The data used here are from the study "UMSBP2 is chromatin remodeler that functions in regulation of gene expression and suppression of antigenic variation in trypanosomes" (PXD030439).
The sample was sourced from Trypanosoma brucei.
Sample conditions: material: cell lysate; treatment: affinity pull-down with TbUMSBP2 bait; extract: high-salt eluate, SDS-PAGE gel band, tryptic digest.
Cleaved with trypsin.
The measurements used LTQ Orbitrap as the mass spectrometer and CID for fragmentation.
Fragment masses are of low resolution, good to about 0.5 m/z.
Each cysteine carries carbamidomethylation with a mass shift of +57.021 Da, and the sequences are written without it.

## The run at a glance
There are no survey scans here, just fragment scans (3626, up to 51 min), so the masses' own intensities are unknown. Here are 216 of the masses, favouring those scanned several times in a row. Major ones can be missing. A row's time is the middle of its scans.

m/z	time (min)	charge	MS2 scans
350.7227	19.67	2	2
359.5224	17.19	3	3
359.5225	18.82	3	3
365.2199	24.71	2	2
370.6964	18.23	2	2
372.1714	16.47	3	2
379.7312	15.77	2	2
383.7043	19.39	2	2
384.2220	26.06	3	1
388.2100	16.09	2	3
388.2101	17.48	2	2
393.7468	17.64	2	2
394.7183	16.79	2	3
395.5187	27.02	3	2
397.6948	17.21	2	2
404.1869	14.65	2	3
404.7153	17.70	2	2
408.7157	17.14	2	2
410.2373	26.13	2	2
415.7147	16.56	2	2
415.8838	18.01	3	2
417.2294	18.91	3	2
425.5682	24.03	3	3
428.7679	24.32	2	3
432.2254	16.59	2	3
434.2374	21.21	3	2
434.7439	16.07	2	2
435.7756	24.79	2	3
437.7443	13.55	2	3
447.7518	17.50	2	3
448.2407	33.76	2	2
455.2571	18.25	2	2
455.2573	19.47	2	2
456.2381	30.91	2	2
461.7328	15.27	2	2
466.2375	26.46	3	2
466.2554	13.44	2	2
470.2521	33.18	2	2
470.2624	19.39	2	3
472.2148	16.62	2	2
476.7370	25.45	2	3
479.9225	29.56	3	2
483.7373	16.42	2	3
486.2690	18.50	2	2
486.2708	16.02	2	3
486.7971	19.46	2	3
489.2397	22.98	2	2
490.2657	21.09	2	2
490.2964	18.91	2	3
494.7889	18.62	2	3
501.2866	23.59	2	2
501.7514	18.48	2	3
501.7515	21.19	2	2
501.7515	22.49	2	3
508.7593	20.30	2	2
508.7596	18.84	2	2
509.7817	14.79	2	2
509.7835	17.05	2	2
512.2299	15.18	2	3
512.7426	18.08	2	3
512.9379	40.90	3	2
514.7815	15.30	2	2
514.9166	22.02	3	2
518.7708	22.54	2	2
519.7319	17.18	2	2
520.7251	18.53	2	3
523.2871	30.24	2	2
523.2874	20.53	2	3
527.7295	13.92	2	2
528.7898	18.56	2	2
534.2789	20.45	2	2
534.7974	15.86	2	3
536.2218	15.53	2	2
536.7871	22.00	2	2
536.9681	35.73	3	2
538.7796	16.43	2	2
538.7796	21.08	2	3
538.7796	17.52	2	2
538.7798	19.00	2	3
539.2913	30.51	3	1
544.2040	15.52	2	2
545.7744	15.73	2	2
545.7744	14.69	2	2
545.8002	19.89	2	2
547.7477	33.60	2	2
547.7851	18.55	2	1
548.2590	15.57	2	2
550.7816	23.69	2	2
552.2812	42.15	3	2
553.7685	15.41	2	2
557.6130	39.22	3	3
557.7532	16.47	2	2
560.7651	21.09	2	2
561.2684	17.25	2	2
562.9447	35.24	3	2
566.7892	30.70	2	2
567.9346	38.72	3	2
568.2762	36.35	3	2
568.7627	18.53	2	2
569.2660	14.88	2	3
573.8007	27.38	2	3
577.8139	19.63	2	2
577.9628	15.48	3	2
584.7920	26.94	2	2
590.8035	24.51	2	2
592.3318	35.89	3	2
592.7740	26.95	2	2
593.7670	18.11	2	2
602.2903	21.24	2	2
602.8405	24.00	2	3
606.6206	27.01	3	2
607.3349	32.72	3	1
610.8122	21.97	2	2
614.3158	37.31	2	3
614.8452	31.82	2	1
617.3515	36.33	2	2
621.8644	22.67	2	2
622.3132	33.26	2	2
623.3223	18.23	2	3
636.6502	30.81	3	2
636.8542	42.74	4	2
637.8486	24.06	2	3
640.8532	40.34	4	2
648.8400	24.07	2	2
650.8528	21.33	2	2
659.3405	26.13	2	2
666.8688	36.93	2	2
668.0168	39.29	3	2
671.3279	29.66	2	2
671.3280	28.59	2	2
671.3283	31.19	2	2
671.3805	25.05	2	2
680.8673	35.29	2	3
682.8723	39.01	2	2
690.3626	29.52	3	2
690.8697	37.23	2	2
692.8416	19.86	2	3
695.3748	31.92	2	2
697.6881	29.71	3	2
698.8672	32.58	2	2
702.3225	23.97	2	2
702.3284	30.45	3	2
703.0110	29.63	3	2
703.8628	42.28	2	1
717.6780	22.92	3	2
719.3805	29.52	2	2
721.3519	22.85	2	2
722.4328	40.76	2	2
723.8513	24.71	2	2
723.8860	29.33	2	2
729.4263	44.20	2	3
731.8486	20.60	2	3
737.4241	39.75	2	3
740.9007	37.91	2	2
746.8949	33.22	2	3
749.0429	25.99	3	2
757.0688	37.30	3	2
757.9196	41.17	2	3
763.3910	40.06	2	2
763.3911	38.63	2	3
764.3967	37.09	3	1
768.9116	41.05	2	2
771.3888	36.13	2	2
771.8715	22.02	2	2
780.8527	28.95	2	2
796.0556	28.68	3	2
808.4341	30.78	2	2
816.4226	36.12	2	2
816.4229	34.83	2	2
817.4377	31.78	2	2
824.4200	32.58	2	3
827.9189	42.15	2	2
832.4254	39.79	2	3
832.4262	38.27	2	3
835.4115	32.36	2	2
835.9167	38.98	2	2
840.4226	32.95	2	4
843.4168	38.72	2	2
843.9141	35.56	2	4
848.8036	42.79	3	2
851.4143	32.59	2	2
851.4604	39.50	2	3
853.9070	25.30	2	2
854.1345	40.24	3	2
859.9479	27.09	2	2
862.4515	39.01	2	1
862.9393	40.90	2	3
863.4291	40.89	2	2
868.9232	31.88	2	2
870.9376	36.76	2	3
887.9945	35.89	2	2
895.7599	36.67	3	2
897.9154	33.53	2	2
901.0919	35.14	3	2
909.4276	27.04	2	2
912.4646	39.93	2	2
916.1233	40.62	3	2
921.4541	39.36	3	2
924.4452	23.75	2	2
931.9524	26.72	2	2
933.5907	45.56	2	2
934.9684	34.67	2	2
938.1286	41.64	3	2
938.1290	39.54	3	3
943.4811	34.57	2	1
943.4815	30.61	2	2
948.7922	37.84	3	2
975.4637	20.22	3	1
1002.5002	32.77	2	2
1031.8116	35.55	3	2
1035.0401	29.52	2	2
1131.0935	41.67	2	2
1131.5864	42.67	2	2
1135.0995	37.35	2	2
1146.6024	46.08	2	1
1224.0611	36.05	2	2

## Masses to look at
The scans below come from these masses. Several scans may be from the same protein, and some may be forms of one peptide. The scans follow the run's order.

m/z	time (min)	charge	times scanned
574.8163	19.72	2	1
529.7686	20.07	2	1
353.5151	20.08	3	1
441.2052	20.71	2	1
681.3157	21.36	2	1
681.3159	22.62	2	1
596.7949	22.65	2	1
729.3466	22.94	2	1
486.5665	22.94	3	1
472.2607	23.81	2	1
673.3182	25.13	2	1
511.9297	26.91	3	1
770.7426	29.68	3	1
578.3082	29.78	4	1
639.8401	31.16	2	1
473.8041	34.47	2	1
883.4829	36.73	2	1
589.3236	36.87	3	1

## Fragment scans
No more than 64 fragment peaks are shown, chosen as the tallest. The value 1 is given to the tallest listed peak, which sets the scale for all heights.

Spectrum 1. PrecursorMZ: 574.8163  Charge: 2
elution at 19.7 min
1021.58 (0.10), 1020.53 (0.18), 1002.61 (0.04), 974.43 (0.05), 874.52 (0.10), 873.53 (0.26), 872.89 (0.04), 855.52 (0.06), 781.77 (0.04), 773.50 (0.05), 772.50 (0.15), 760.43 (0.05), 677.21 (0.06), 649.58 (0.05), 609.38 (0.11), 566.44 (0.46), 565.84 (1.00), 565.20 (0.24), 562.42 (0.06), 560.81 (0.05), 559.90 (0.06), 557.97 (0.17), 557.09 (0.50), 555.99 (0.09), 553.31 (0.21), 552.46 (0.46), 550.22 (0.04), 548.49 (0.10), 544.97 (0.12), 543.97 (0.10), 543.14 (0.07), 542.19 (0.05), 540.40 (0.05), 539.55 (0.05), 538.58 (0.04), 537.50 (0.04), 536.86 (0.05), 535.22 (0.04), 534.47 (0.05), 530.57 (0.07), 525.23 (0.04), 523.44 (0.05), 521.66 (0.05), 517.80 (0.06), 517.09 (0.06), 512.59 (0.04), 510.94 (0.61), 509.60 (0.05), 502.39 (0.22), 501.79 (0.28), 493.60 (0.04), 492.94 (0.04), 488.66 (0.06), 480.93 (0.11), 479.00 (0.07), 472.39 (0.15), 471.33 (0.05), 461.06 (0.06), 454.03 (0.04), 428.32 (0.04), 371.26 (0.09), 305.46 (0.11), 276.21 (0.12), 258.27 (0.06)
Call: KFTYHTPVR
Confidence: 99%
Next best: none in contention
Fragment matches:
258.27: b2-H2O
276.21: b2
305.46: y5++
371.26: y3
472.39: y4
501.79: y8-H2O++
510.94: y8++
565.84: p-H2O++
609.38: y5
760.43: b6-H2O
772.50: y6
773.50: y6 isotope
855.52: y7-H2O
873.53: y7
874.52: y7 isotope
1002.61: y8-H2O
1020.53: y8
1021.58: y8 isotope

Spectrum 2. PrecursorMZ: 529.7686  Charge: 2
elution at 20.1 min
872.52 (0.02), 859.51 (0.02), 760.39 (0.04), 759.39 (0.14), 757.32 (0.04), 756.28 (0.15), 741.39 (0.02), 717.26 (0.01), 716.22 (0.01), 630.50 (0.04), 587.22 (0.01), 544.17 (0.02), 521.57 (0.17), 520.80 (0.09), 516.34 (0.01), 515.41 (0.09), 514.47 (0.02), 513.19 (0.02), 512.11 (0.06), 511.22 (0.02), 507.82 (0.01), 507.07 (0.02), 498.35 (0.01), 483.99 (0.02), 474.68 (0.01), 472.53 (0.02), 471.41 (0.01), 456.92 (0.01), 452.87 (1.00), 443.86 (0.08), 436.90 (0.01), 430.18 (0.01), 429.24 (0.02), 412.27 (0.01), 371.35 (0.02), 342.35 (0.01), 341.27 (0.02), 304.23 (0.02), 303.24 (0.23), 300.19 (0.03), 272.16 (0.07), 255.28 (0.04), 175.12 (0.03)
Call: WIEDPDKR
Confidence: 99%
Next best: none in contention
Fragment matches:
175.12: y1
272.16: a2
300.19: b2
303.24: y2
429.24: b3
515.41: y4
516.34: y4 isotope
520.80: p-H2O++
521.57: p-NH3++
756.28: b6
757.32: b6 isotope
759.39: y6
760.39: y6 isotope

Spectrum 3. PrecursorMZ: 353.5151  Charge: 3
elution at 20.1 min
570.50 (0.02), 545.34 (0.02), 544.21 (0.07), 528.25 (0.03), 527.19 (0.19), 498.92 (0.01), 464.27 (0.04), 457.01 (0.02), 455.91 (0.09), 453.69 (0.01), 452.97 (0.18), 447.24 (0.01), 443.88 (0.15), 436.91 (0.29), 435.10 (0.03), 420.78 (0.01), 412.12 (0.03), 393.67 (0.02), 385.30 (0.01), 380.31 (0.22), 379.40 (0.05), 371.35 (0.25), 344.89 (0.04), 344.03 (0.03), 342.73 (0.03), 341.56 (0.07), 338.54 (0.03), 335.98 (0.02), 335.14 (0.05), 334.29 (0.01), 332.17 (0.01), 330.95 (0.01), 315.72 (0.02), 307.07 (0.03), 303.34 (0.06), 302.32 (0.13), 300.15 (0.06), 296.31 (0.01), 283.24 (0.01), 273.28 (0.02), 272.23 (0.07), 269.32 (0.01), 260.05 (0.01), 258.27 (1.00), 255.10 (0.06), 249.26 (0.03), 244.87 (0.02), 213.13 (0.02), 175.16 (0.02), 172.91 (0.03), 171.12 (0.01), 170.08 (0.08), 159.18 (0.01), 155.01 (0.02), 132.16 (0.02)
Call: WIEDPDKR
Confidence: 99%
Next best: none in contention
Fragment matches:
258.27: y4++
272.23: a2
300.15: b2
371.35: y6-H2O++
380.31: y6++
436.91: y7++
544.21: b4
545.34: b4 isotope

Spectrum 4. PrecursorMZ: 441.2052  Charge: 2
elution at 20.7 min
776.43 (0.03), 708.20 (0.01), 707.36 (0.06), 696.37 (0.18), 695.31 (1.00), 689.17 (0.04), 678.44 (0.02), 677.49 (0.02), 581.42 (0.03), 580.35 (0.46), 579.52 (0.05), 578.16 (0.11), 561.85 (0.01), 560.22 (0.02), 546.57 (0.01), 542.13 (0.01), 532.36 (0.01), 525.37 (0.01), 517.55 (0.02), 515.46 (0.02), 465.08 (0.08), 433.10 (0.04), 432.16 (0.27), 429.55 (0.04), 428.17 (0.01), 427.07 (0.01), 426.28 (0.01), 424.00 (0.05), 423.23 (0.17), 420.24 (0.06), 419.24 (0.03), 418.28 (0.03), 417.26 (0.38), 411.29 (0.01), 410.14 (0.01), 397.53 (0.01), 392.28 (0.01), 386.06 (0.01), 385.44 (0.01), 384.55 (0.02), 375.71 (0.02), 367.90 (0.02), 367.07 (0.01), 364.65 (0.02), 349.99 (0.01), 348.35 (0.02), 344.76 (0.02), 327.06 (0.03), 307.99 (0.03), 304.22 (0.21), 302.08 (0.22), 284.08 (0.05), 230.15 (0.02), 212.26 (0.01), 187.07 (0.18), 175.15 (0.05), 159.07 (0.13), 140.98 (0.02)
Call: DADYLER
Confidence: 99%
Next best: none in contention
Fragment matches:
159.07: a2
175.15: y1
187.07: b2
284.08: b3-H2O
302.08: b3
304.22: y2
348.35: y5++
417.26: y3
418.28: y3 isotope
432.16: p-H2O++
465.08: b4
560.22: b5-H2O
578.16: b5
580.35: y4
581.42: y4 isotope
695.31: y5
696.37: y5 isotope
707.36: b6
708.20: b6 isotope

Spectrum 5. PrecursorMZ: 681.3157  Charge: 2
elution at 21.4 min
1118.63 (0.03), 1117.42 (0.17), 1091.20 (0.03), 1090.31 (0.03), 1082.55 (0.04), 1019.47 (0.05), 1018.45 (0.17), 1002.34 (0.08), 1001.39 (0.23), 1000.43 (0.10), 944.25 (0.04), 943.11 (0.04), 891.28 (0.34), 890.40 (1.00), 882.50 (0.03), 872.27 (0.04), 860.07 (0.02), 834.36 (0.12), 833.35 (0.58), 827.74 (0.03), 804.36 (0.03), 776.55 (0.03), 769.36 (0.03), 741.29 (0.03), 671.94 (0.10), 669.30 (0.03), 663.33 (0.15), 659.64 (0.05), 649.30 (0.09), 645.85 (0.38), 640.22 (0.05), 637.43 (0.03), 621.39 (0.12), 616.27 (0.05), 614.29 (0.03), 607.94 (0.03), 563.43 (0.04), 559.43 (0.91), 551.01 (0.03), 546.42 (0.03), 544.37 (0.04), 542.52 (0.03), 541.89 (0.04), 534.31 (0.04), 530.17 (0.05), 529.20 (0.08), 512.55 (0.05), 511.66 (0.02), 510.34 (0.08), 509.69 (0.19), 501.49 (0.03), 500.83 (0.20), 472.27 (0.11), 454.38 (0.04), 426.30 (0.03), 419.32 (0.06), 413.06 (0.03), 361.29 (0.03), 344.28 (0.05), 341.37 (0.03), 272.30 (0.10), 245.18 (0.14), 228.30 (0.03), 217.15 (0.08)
Call: MIVQGPDSDM(+15.99)PR
Confidence: 99%
Next best: none in contention
Fragment matches:
217.15: a2
245.18: b2
272.30: y2
344.28: b3
419.32: y3
454.38: b4-H2O
472.27: b4
500.83: y9-H2O++
509.69: y9++
529.20: b5
534.31: y4
559.43: y10++
621.39: y5
741.29: b7
833.35: y7
834.36: y7 isotope
890.40: y8
891.28: y8 isotope
1000.43: y9-H2O
1001.39: y9-NH3
1002.34: y9-NH3 isotope
1018.45: y9
1019.47: y9 isotope
1117.42: y10

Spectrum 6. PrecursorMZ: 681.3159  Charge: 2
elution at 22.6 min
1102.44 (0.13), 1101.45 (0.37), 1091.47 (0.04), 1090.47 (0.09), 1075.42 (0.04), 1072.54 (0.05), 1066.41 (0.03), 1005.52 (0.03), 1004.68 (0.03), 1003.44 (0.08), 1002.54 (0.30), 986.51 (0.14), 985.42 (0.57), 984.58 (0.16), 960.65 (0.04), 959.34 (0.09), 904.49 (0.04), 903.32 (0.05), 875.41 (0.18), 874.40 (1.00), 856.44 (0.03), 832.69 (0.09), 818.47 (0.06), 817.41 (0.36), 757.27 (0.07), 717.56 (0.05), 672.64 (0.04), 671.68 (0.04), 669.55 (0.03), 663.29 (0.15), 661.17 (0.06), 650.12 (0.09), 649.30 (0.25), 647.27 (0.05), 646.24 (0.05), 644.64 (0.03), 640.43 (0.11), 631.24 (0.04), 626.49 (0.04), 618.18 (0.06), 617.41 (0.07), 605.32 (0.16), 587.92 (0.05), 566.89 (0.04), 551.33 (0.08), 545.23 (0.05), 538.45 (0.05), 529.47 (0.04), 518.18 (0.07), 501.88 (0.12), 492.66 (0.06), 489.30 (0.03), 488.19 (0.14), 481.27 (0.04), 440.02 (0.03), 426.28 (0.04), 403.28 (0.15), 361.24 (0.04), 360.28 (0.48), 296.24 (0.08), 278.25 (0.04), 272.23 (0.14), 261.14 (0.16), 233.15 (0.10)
Call: M(+15.99)IVQGPDSDMPR
Confidence: 99%
Next best: none in contention
Fragment matches:
233.15: a2
261.14: b2
272.23: y2
360.28: b3
361.24: b3 isotope
403.28: y3
488.19: b4
489.30: b4 isotope
501.88: y9++
518.18: y4
545.23: b5
551.33: y10++
605.32: y5
757.27: b7
817.41: y7
818.47: y7 isotope
856.44: y8-H2O
874.40: y8
875.41: y8 isotope
959.34: b9
985.42: y9-NH3
986.51: y9-NH3 isotope
1002.54: y9
1003.44: y9 isotope
1072.54: b10-H2O
1090.47: b10
1091.47: b10 isotope
1101.45: y10
1102.44: y10 isotope

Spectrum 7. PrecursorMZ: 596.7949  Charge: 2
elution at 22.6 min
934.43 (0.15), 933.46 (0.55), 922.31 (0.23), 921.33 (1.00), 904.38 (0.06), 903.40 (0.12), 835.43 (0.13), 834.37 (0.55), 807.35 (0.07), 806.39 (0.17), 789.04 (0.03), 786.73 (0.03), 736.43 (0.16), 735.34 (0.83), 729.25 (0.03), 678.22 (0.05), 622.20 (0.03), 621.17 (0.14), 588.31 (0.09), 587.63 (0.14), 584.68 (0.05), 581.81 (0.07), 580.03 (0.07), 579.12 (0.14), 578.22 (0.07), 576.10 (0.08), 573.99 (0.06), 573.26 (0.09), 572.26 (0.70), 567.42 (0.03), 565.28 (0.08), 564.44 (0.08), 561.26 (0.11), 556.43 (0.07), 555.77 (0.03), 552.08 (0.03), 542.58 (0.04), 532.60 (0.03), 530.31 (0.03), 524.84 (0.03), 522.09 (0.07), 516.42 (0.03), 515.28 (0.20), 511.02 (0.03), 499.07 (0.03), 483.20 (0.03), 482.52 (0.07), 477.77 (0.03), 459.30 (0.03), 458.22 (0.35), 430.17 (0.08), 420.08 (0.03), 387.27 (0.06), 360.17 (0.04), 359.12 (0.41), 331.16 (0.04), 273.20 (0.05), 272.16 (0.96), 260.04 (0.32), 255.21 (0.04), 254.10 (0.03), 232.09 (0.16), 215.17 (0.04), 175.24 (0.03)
Call: CVVVYGGADPR
Confidence: 99%
Next best: none in contention
Fragment matches:
175.24: y1
232.09: a2
254.10: y2-H2O
255.21: y2-NH3
260.04: b2
272.16: y2
331.16: a3
359.12: b3
360.17: b3 isotope
387.27: y3
430.17: a4
458.22: y4 or b4
515.28: y5
516.42: y5 isotope
572.26: y6
573.26: y6 isotope
587.63: p-H2O++
621.17: b5
622.20: b5 isotope
678.22: b6
735.34: y7
736.43: y7 isotope
806.39: b8
807.35: b8 isotope
834.37: y8
835.43: y8 isotope
903.40: b9-H2O
904.38: b9-H2O isotope
921.33: b9
922.31: b9 isotope
933.46: y9
934.43: y9 isotope

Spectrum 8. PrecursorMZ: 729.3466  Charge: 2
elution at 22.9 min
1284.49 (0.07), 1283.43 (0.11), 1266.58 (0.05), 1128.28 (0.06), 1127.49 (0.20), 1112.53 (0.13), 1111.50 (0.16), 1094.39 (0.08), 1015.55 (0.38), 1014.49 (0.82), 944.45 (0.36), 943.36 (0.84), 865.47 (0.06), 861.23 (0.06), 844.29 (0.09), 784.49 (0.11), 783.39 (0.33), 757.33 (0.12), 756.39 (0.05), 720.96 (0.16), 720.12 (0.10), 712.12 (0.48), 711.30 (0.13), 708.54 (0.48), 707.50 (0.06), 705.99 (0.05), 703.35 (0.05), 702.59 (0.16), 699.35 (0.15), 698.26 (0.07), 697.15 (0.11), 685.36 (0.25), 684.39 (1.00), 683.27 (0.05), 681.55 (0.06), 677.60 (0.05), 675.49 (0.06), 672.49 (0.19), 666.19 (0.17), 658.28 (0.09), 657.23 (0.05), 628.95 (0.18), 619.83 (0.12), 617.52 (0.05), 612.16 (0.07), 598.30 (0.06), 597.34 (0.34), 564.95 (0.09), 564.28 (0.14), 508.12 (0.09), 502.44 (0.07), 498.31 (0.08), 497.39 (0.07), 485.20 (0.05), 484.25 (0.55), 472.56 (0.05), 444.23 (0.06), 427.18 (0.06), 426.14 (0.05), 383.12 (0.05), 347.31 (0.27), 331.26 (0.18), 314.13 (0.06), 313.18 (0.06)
Call: NSELACVSIHGDR
Confidence: 99%
Next best: none in contention
Fragment matches:
313.18: b3-H2O
314.13: b3-NH3
331.26: b3
347.31: y3
426.14: b4-H2O
427.18: b4-NH3
444.23: b4
484.25: y4
485.20: y4 isotope
497.39: b5-H2O
498.31: b5-NH3
564.28: y10++
597.34: y5
598.30: y5 isotope
619.83: y11-H2O++
628.95: y11++
657.23: b6-H2O
658.28: b6-NH3
672.49: y12++
684.39: y6
685.36: y6 isotope
756.39: b7-H2O
757.33: b7-NH3
783.39: y7
784.49: y7 isotope
844.29: b8-NH3
943.36: y8
944.45: y8 isotope
1014.49: y9
1015.55: y9 isotope
1111.50: b10
1112.53: b10 isotope
1127.49: y10
1266.58: b12-NH3

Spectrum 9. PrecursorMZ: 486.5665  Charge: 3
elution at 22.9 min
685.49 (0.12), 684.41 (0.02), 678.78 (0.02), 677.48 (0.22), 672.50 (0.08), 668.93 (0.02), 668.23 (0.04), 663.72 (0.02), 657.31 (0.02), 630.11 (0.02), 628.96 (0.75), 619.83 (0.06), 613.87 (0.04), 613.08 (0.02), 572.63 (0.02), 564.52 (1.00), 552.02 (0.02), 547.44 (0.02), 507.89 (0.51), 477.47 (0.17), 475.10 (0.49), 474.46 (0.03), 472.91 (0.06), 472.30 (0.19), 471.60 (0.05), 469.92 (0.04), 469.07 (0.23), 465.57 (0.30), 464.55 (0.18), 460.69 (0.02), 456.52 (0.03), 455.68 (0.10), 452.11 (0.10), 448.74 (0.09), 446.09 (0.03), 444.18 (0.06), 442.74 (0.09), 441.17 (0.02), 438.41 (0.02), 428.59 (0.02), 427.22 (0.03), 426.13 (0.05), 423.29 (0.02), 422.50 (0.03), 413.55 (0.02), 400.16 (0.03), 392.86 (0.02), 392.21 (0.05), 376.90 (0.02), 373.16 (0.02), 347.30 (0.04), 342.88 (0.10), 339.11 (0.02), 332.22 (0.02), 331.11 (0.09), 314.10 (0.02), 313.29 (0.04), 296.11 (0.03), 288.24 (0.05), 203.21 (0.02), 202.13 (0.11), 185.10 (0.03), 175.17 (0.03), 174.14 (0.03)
The same neutral mass as scan 8, at another charge and at about the same time. The peaks in common include that scan's b3, b4, y3, y6, y10++, y11++ and y12++.
Call: NSELACVSIHGDR
Confidence: 99%
Next best: none in contention
Fragment matches:
175.17: y1
202.13: b2
331.11: b3
342.88: y6++
347.30: y3
392.21: y7++
444.18: b4
448.74: y12+++
472.30: y8++
507.89: y9++
564.52: y10++
628.96: y11++
672.50: y12++
684.41: y6

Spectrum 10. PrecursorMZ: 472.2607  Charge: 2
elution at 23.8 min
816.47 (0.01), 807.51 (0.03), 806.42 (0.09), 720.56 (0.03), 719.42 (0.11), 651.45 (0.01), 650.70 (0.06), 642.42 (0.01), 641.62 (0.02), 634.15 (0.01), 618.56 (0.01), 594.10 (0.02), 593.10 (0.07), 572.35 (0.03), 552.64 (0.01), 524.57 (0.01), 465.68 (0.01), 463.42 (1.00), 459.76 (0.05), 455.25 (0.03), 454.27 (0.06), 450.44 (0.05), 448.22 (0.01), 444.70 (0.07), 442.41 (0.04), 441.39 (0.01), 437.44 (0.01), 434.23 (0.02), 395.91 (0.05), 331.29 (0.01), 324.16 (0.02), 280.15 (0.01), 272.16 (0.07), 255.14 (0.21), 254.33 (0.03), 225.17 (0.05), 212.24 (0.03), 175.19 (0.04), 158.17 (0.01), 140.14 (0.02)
Call: HSFLQVGR
Confidence: 99%
Next best: none in contention
Fragment matches:
175.19: y1
225.17: b2
463.42: p-H2O++
572.35: y5
719.42: y6
720.56: y6 isotope
806.42: y7
807.51: y7 isotope

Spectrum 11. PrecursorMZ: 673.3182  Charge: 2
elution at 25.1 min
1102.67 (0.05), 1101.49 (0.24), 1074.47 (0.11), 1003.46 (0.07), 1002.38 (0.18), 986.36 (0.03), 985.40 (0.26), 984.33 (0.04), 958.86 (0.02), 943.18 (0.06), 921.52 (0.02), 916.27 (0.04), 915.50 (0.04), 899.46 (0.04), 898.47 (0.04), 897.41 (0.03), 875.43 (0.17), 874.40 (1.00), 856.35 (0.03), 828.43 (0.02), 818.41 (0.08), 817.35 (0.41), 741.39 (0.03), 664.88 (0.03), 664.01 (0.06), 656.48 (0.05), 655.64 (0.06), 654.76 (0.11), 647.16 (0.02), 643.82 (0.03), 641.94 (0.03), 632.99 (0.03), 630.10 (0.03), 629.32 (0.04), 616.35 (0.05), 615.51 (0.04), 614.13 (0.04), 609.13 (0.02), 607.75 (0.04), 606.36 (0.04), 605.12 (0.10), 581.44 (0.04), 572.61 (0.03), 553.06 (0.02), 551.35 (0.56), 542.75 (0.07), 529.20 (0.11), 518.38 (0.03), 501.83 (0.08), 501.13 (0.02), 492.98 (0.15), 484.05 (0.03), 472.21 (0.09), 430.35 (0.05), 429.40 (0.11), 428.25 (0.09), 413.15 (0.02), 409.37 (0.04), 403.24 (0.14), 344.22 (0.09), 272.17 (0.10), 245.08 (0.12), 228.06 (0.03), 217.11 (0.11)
Relative to scan 5, this peptide measures about 15.99 Da lighter. Recurring here: that scan's b2, b3, b4, b5, b7 and y2. Moved by the same mass: that scan's y3 to 403.24, y4 to 518.38, y5 to 605.12, y7 to 817.35, y8 to 874.40.
Call: MIVQGPDSDMPR
Confidence: 99%
Next best: none in contention
Fragment matches:
217.11: a2
245.08: b2
272.17: y2
344.22: b3
403.24: y3
472.21: b4
501.83: y9++
518.38: y4
529.20: b5
551.35: y10++
605.12: y5
607.75: y11++
741.39: b7
817.35: y7
818.41: y7 isotope
828.43: b8
856.35: y8-H2O
874.40: y8
875.43: y8 isotope
984.33: y9-H2O
985.40: y9-NH3
986.36: y9-NH3 isotope
1002.38: y9
1003.46: y9 isotope
1074.47: b10
1101.49: y10
1102.67: y10 isotope

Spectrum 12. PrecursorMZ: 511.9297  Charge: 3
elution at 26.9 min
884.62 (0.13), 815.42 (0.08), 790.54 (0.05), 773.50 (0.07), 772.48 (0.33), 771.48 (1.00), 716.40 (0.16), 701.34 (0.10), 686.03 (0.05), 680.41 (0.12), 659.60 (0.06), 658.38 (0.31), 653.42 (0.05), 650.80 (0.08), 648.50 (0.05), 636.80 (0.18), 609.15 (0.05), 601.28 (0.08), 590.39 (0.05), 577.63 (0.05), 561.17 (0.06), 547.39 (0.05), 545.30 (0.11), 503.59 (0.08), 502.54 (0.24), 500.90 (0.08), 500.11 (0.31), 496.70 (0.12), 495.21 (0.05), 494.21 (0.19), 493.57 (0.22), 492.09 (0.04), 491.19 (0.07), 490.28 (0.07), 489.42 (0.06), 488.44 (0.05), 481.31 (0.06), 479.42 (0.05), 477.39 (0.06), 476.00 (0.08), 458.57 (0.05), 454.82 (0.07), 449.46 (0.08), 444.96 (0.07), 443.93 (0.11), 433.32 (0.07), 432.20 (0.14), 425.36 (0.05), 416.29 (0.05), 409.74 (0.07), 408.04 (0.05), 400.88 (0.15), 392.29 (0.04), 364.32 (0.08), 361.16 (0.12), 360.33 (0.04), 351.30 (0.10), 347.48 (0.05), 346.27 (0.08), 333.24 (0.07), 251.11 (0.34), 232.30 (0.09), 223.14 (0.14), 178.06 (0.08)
Call: SGACQVLVATDVASR
Confidence: 90%
Next best: none in contention
Fragment matches:
333.24: y3
351.30: y7-H2O++
360.33: y7++
400.88: y8-H2O++
409.74: y8++
432.20: y4
443.93: b9++
494.21: b10++
547.39: y5
601.28: b12++
636.80: b13++
680.41: b14++
701.34: y7-H2O
716.40: b7
815.42: b8

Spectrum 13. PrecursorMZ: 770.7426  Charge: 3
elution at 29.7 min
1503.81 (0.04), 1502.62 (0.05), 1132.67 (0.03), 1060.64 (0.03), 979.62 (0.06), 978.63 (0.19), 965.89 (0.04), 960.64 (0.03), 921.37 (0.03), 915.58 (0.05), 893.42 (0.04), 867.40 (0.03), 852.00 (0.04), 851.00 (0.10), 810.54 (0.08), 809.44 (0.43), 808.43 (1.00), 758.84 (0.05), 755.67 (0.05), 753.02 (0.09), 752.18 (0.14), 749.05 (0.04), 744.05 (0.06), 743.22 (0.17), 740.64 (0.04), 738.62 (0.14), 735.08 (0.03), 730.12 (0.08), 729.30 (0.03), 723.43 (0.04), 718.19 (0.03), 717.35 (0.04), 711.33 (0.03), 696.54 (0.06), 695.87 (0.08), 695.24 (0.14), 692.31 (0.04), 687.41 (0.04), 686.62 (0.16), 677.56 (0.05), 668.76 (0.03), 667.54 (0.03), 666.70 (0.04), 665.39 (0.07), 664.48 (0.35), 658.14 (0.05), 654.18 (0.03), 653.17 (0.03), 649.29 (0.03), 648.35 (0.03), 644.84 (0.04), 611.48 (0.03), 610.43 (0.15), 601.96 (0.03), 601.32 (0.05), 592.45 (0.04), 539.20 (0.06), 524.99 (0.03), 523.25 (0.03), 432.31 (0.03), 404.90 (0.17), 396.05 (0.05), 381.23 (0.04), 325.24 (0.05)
Call: CGYTKPTPVQSLGIPTALNHR
Confidence: 99%
Next best: none in contention
Fragment matches:
381.23: b3
404.90: b7++ or y7++
686.62: b13-H2O++
695.24: b13++ or y13-NH3++
711.33: y6
743.22: b14-H2O++ or y14-H2O++
752.18: y14++ or b14++
808.43: y7 or b7
851.00: y16++ or b16++
960.64: y9-H2O
965.89: y18++
978.63: y9
979.62: y9 isotope
1132.67: b10

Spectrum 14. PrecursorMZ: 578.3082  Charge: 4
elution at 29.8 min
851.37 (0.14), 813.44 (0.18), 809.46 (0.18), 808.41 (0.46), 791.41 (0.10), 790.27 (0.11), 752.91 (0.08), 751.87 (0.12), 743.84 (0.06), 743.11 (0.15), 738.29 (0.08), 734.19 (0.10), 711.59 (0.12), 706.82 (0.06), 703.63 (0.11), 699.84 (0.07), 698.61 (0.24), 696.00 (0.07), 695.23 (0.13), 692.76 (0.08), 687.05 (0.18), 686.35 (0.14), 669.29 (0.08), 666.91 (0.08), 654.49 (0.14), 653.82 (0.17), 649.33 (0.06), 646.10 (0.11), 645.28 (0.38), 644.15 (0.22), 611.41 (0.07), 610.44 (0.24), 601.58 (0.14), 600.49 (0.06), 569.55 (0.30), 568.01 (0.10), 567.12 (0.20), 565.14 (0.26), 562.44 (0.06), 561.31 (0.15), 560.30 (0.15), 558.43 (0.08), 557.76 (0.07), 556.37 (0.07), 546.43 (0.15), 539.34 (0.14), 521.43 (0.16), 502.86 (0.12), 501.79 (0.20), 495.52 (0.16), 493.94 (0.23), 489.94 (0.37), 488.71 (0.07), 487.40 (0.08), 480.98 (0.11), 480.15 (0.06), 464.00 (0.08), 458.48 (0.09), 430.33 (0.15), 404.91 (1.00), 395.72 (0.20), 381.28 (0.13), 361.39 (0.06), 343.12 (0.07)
Call: CGYTKPTPVQSLGIPTALNHR
Confidence: 99%
Next best: none in contention
Fragment matches:
381.28: b3
404.91: b7++ or y7++
489.94: y9++
539.34: y4
546.43: y10++
567.12: b10++
666.91: b12++
703.63: y13++
711.59: y6
751.87: b14++ or y14++
808.41: y7 or b7
851.37: y16++ or b16++

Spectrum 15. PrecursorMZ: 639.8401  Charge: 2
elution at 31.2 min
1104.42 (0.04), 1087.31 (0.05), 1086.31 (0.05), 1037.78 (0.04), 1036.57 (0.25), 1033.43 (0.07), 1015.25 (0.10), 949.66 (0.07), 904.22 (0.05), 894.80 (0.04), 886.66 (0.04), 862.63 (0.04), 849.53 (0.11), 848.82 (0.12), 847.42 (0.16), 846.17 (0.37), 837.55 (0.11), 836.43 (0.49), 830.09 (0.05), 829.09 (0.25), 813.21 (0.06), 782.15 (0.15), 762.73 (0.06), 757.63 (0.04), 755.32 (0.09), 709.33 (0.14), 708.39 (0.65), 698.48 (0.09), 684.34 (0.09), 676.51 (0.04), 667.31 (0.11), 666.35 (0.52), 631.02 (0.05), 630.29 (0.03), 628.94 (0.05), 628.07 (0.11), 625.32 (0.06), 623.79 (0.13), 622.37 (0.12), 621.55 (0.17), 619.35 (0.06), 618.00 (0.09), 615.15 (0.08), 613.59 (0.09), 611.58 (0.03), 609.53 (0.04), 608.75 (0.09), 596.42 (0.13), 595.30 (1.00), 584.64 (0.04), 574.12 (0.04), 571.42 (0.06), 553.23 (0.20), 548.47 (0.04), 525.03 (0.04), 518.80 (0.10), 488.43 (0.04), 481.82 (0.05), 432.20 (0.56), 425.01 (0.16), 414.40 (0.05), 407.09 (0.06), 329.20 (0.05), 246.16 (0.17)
Call: ELSLQIYGEAR
Confidence: 99%
Next best: none in contention
Fragment matches:
246.16: y2
432.20: y4
518.80: y9++
553.23: b5-H2O
571.42: b5
595.30: y5
596.42: y5 isotope
631.02: p-H2O++
666.35: b6-H2O
667.31: b6-H2O isotope
684.34: b6
708.39: y6
709.33: y6 isotope
836.43: y7
837.55: y7 isotope
949.66: y8
1033.43: b9
1036.57: y9
1104.42: b10

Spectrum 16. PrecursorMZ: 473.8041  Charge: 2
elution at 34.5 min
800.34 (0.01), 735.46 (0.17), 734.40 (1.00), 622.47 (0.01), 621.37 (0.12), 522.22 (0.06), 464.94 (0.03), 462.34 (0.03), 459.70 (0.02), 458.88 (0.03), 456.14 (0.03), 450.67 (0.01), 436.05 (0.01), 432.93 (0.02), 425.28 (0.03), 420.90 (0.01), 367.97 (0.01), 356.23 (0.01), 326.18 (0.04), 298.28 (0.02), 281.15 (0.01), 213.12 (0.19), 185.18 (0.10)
Call: LVLVFVEK
Confidence: 99%
Next best: none in contention
Fragment matches:
185.18: a2
213.12: b2
326.18: b3
425.28: b4
464.94: p-H2O++
522.22: y4
621.37: y5
622.47: y5 isotope
734.40: y6
735.46: y6 isotope

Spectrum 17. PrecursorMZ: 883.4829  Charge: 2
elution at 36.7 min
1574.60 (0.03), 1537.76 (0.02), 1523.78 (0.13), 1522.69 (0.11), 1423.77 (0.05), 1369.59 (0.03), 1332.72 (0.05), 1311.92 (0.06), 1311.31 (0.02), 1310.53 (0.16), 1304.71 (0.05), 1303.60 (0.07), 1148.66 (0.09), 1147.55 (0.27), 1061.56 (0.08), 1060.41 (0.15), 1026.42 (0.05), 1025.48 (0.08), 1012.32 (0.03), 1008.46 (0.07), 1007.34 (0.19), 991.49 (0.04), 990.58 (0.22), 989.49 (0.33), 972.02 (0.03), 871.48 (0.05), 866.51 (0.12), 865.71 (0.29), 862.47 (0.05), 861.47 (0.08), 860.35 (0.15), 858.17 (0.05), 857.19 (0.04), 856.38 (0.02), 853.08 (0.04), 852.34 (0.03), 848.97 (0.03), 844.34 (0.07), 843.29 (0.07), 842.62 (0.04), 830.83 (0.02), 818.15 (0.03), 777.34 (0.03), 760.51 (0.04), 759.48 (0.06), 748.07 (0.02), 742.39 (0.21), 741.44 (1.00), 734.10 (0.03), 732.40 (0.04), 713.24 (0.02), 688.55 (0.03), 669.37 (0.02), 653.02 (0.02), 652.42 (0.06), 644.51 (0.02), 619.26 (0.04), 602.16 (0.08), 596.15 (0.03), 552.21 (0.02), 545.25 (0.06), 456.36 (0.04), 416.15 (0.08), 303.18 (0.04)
Call: QTLLYSATFPVEIQR
Confidence: 99%
Next best: none in contention
Fragment matches:
303.18: y2
416.15: y3
456.36: b4
545.25: y4
619.26: b5
741.44: y6
742.39: y6 isotope
759.48: b7-H2O
760.51: b7-H2O isotope
777.34: b7
860.35: b8-H2O
861.47: b8-H2O isotope
871.48: y7-NH3
989.49: y8
990.58: y8 isotope
1007.34: b9-H2O
1025.48: b9
1026.42: b9 isotope
1060.41: y9
1061.56: y9 isotope
1147.55: y10
1148.66: y10 isotope
1310.53: y11
1332.72: b12-H2O
1423.77: y12

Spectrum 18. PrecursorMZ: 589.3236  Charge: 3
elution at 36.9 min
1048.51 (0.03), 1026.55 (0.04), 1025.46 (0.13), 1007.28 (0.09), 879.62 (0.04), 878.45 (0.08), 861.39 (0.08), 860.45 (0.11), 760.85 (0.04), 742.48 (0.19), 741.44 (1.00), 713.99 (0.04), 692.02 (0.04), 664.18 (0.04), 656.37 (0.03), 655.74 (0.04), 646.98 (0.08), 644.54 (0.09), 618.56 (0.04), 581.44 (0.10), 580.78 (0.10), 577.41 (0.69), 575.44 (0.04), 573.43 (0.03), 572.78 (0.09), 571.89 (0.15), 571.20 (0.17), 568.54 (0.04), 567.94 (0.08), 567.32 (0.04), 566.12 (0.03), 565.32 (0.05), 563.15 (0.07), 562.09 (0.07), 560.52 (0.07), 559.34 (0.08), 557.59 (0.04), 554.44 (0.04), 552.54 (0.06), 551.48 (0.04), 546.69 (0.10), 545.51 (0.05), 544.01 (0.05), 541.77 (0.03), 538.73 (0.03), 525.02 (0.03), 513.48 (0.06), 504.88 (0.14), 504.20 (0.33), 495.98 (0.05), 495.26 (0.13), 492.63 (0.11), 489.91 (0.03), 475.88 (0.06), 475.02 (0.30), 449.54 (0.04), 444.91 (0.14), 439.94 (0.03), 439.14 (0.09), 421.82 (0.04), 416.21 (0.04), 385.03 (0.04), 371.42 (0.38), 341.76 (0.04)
Same neutral mass as scan 17, at another charge and at about the same time. Shared peaks include scan 17's b9, y3 and y6.
Call: QTLLYSATFPVEIQR
Confidence: 99%
Next best: none in contention
Fragment matches:
371.42: y6++
416.21: y3
444.91: y7++
495.26: y8++
504.20: b9-H2O++
644.54: y5
741.44: y6
742.48: y6 isotope
860.45: b8-H2O
878.45: b8
879.62: b8 isotope
1025.46: b9
1026.55: b9 isotope

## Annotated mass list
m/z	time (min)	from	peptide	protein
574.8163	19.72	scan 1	KFTYHTPVR	Probable eukaryotic initiation factor 4A (Q388E8)
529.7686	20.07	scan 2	WIEDPDKR	Probable eukaryotic initiation factor 4A (Q388E8)
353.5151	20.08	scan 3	WIEDPDKR	Probable eukaryotic initiation factor 4A (Q388E8)
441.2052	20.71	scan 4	DADYLER	Probable eukaryotic initiation factor 4A (Q388E8)
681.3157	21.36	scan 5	MIVQGPDSDM(+15.99)PR	Probable eukaryotic initiation factor 4A (Q388E8)
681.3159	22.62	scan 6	M(+15.99)IVQGPDSDMPR	Probable eukaryotic initiation factor 4A (Q388E8)
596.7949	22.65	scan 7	CVVVYGGADPR	Probable eukaryotic initiation factor 4A (Q388E8)
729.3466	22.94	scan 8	NSELACVSIHGDR	Probable eukaryotic initiation factor 4A (Q388E8)
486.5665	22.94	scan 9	NSELACVSIHGDR	Probable eukaryotic initiation factor 4A (Q388E8)
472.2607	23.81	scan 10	HSFLQVGR	Probable eukaryotic initiation factor 4A (Q388E8)
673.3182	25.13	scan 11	MIVQGPDSDMPR	Probable eukaryotic initiation factor 4A (Q388E8)
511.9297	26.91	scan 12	SGACQVLVATDVASR	Probable eukaryotic initiation factor 4A (Q388E8)
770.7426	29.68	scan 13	CGYTKPTPVQSLGIPTALNHR	Probable eukaryotic initiation factor 4A (Q388E8)
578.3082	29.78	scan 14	CGYTKPTPVQSLGIPTALNHR	Probable eukaryotic initiation factor 4A (Q388E8)
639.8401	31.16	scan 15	ELSLQIYGEAR	Probable eukaryotic initiation factor 4A (Q388E8)
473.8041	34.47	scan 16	LVLVFVEK	Probable eukaryotic initiation factor 4A (Q388E8)
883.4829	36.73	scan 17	QTLLYSATFPVEIQR	Probable eukaryotic initiation factor 4A (Q388E8)
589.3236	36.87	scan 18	QTLLYSATFPVEIQR	Probable eukaryotic initiation factor 4A (Q388E8)

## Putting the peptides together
- Scans 1, 2, 3, 4, 5, 6, 7, 8, 9, 10, 11, 12, 13, 14, 15, 16, 17 and 18: 12 peptides of Probable eukaryotic initiation factor 4A (Tb10.61.2130, Q388E8). These scans cover residues 175-195, 247-277, 333-344, 349-363, 372-379, 393-400, 414-421, 424-430, 434-446 and 460-474 of its 660 residues.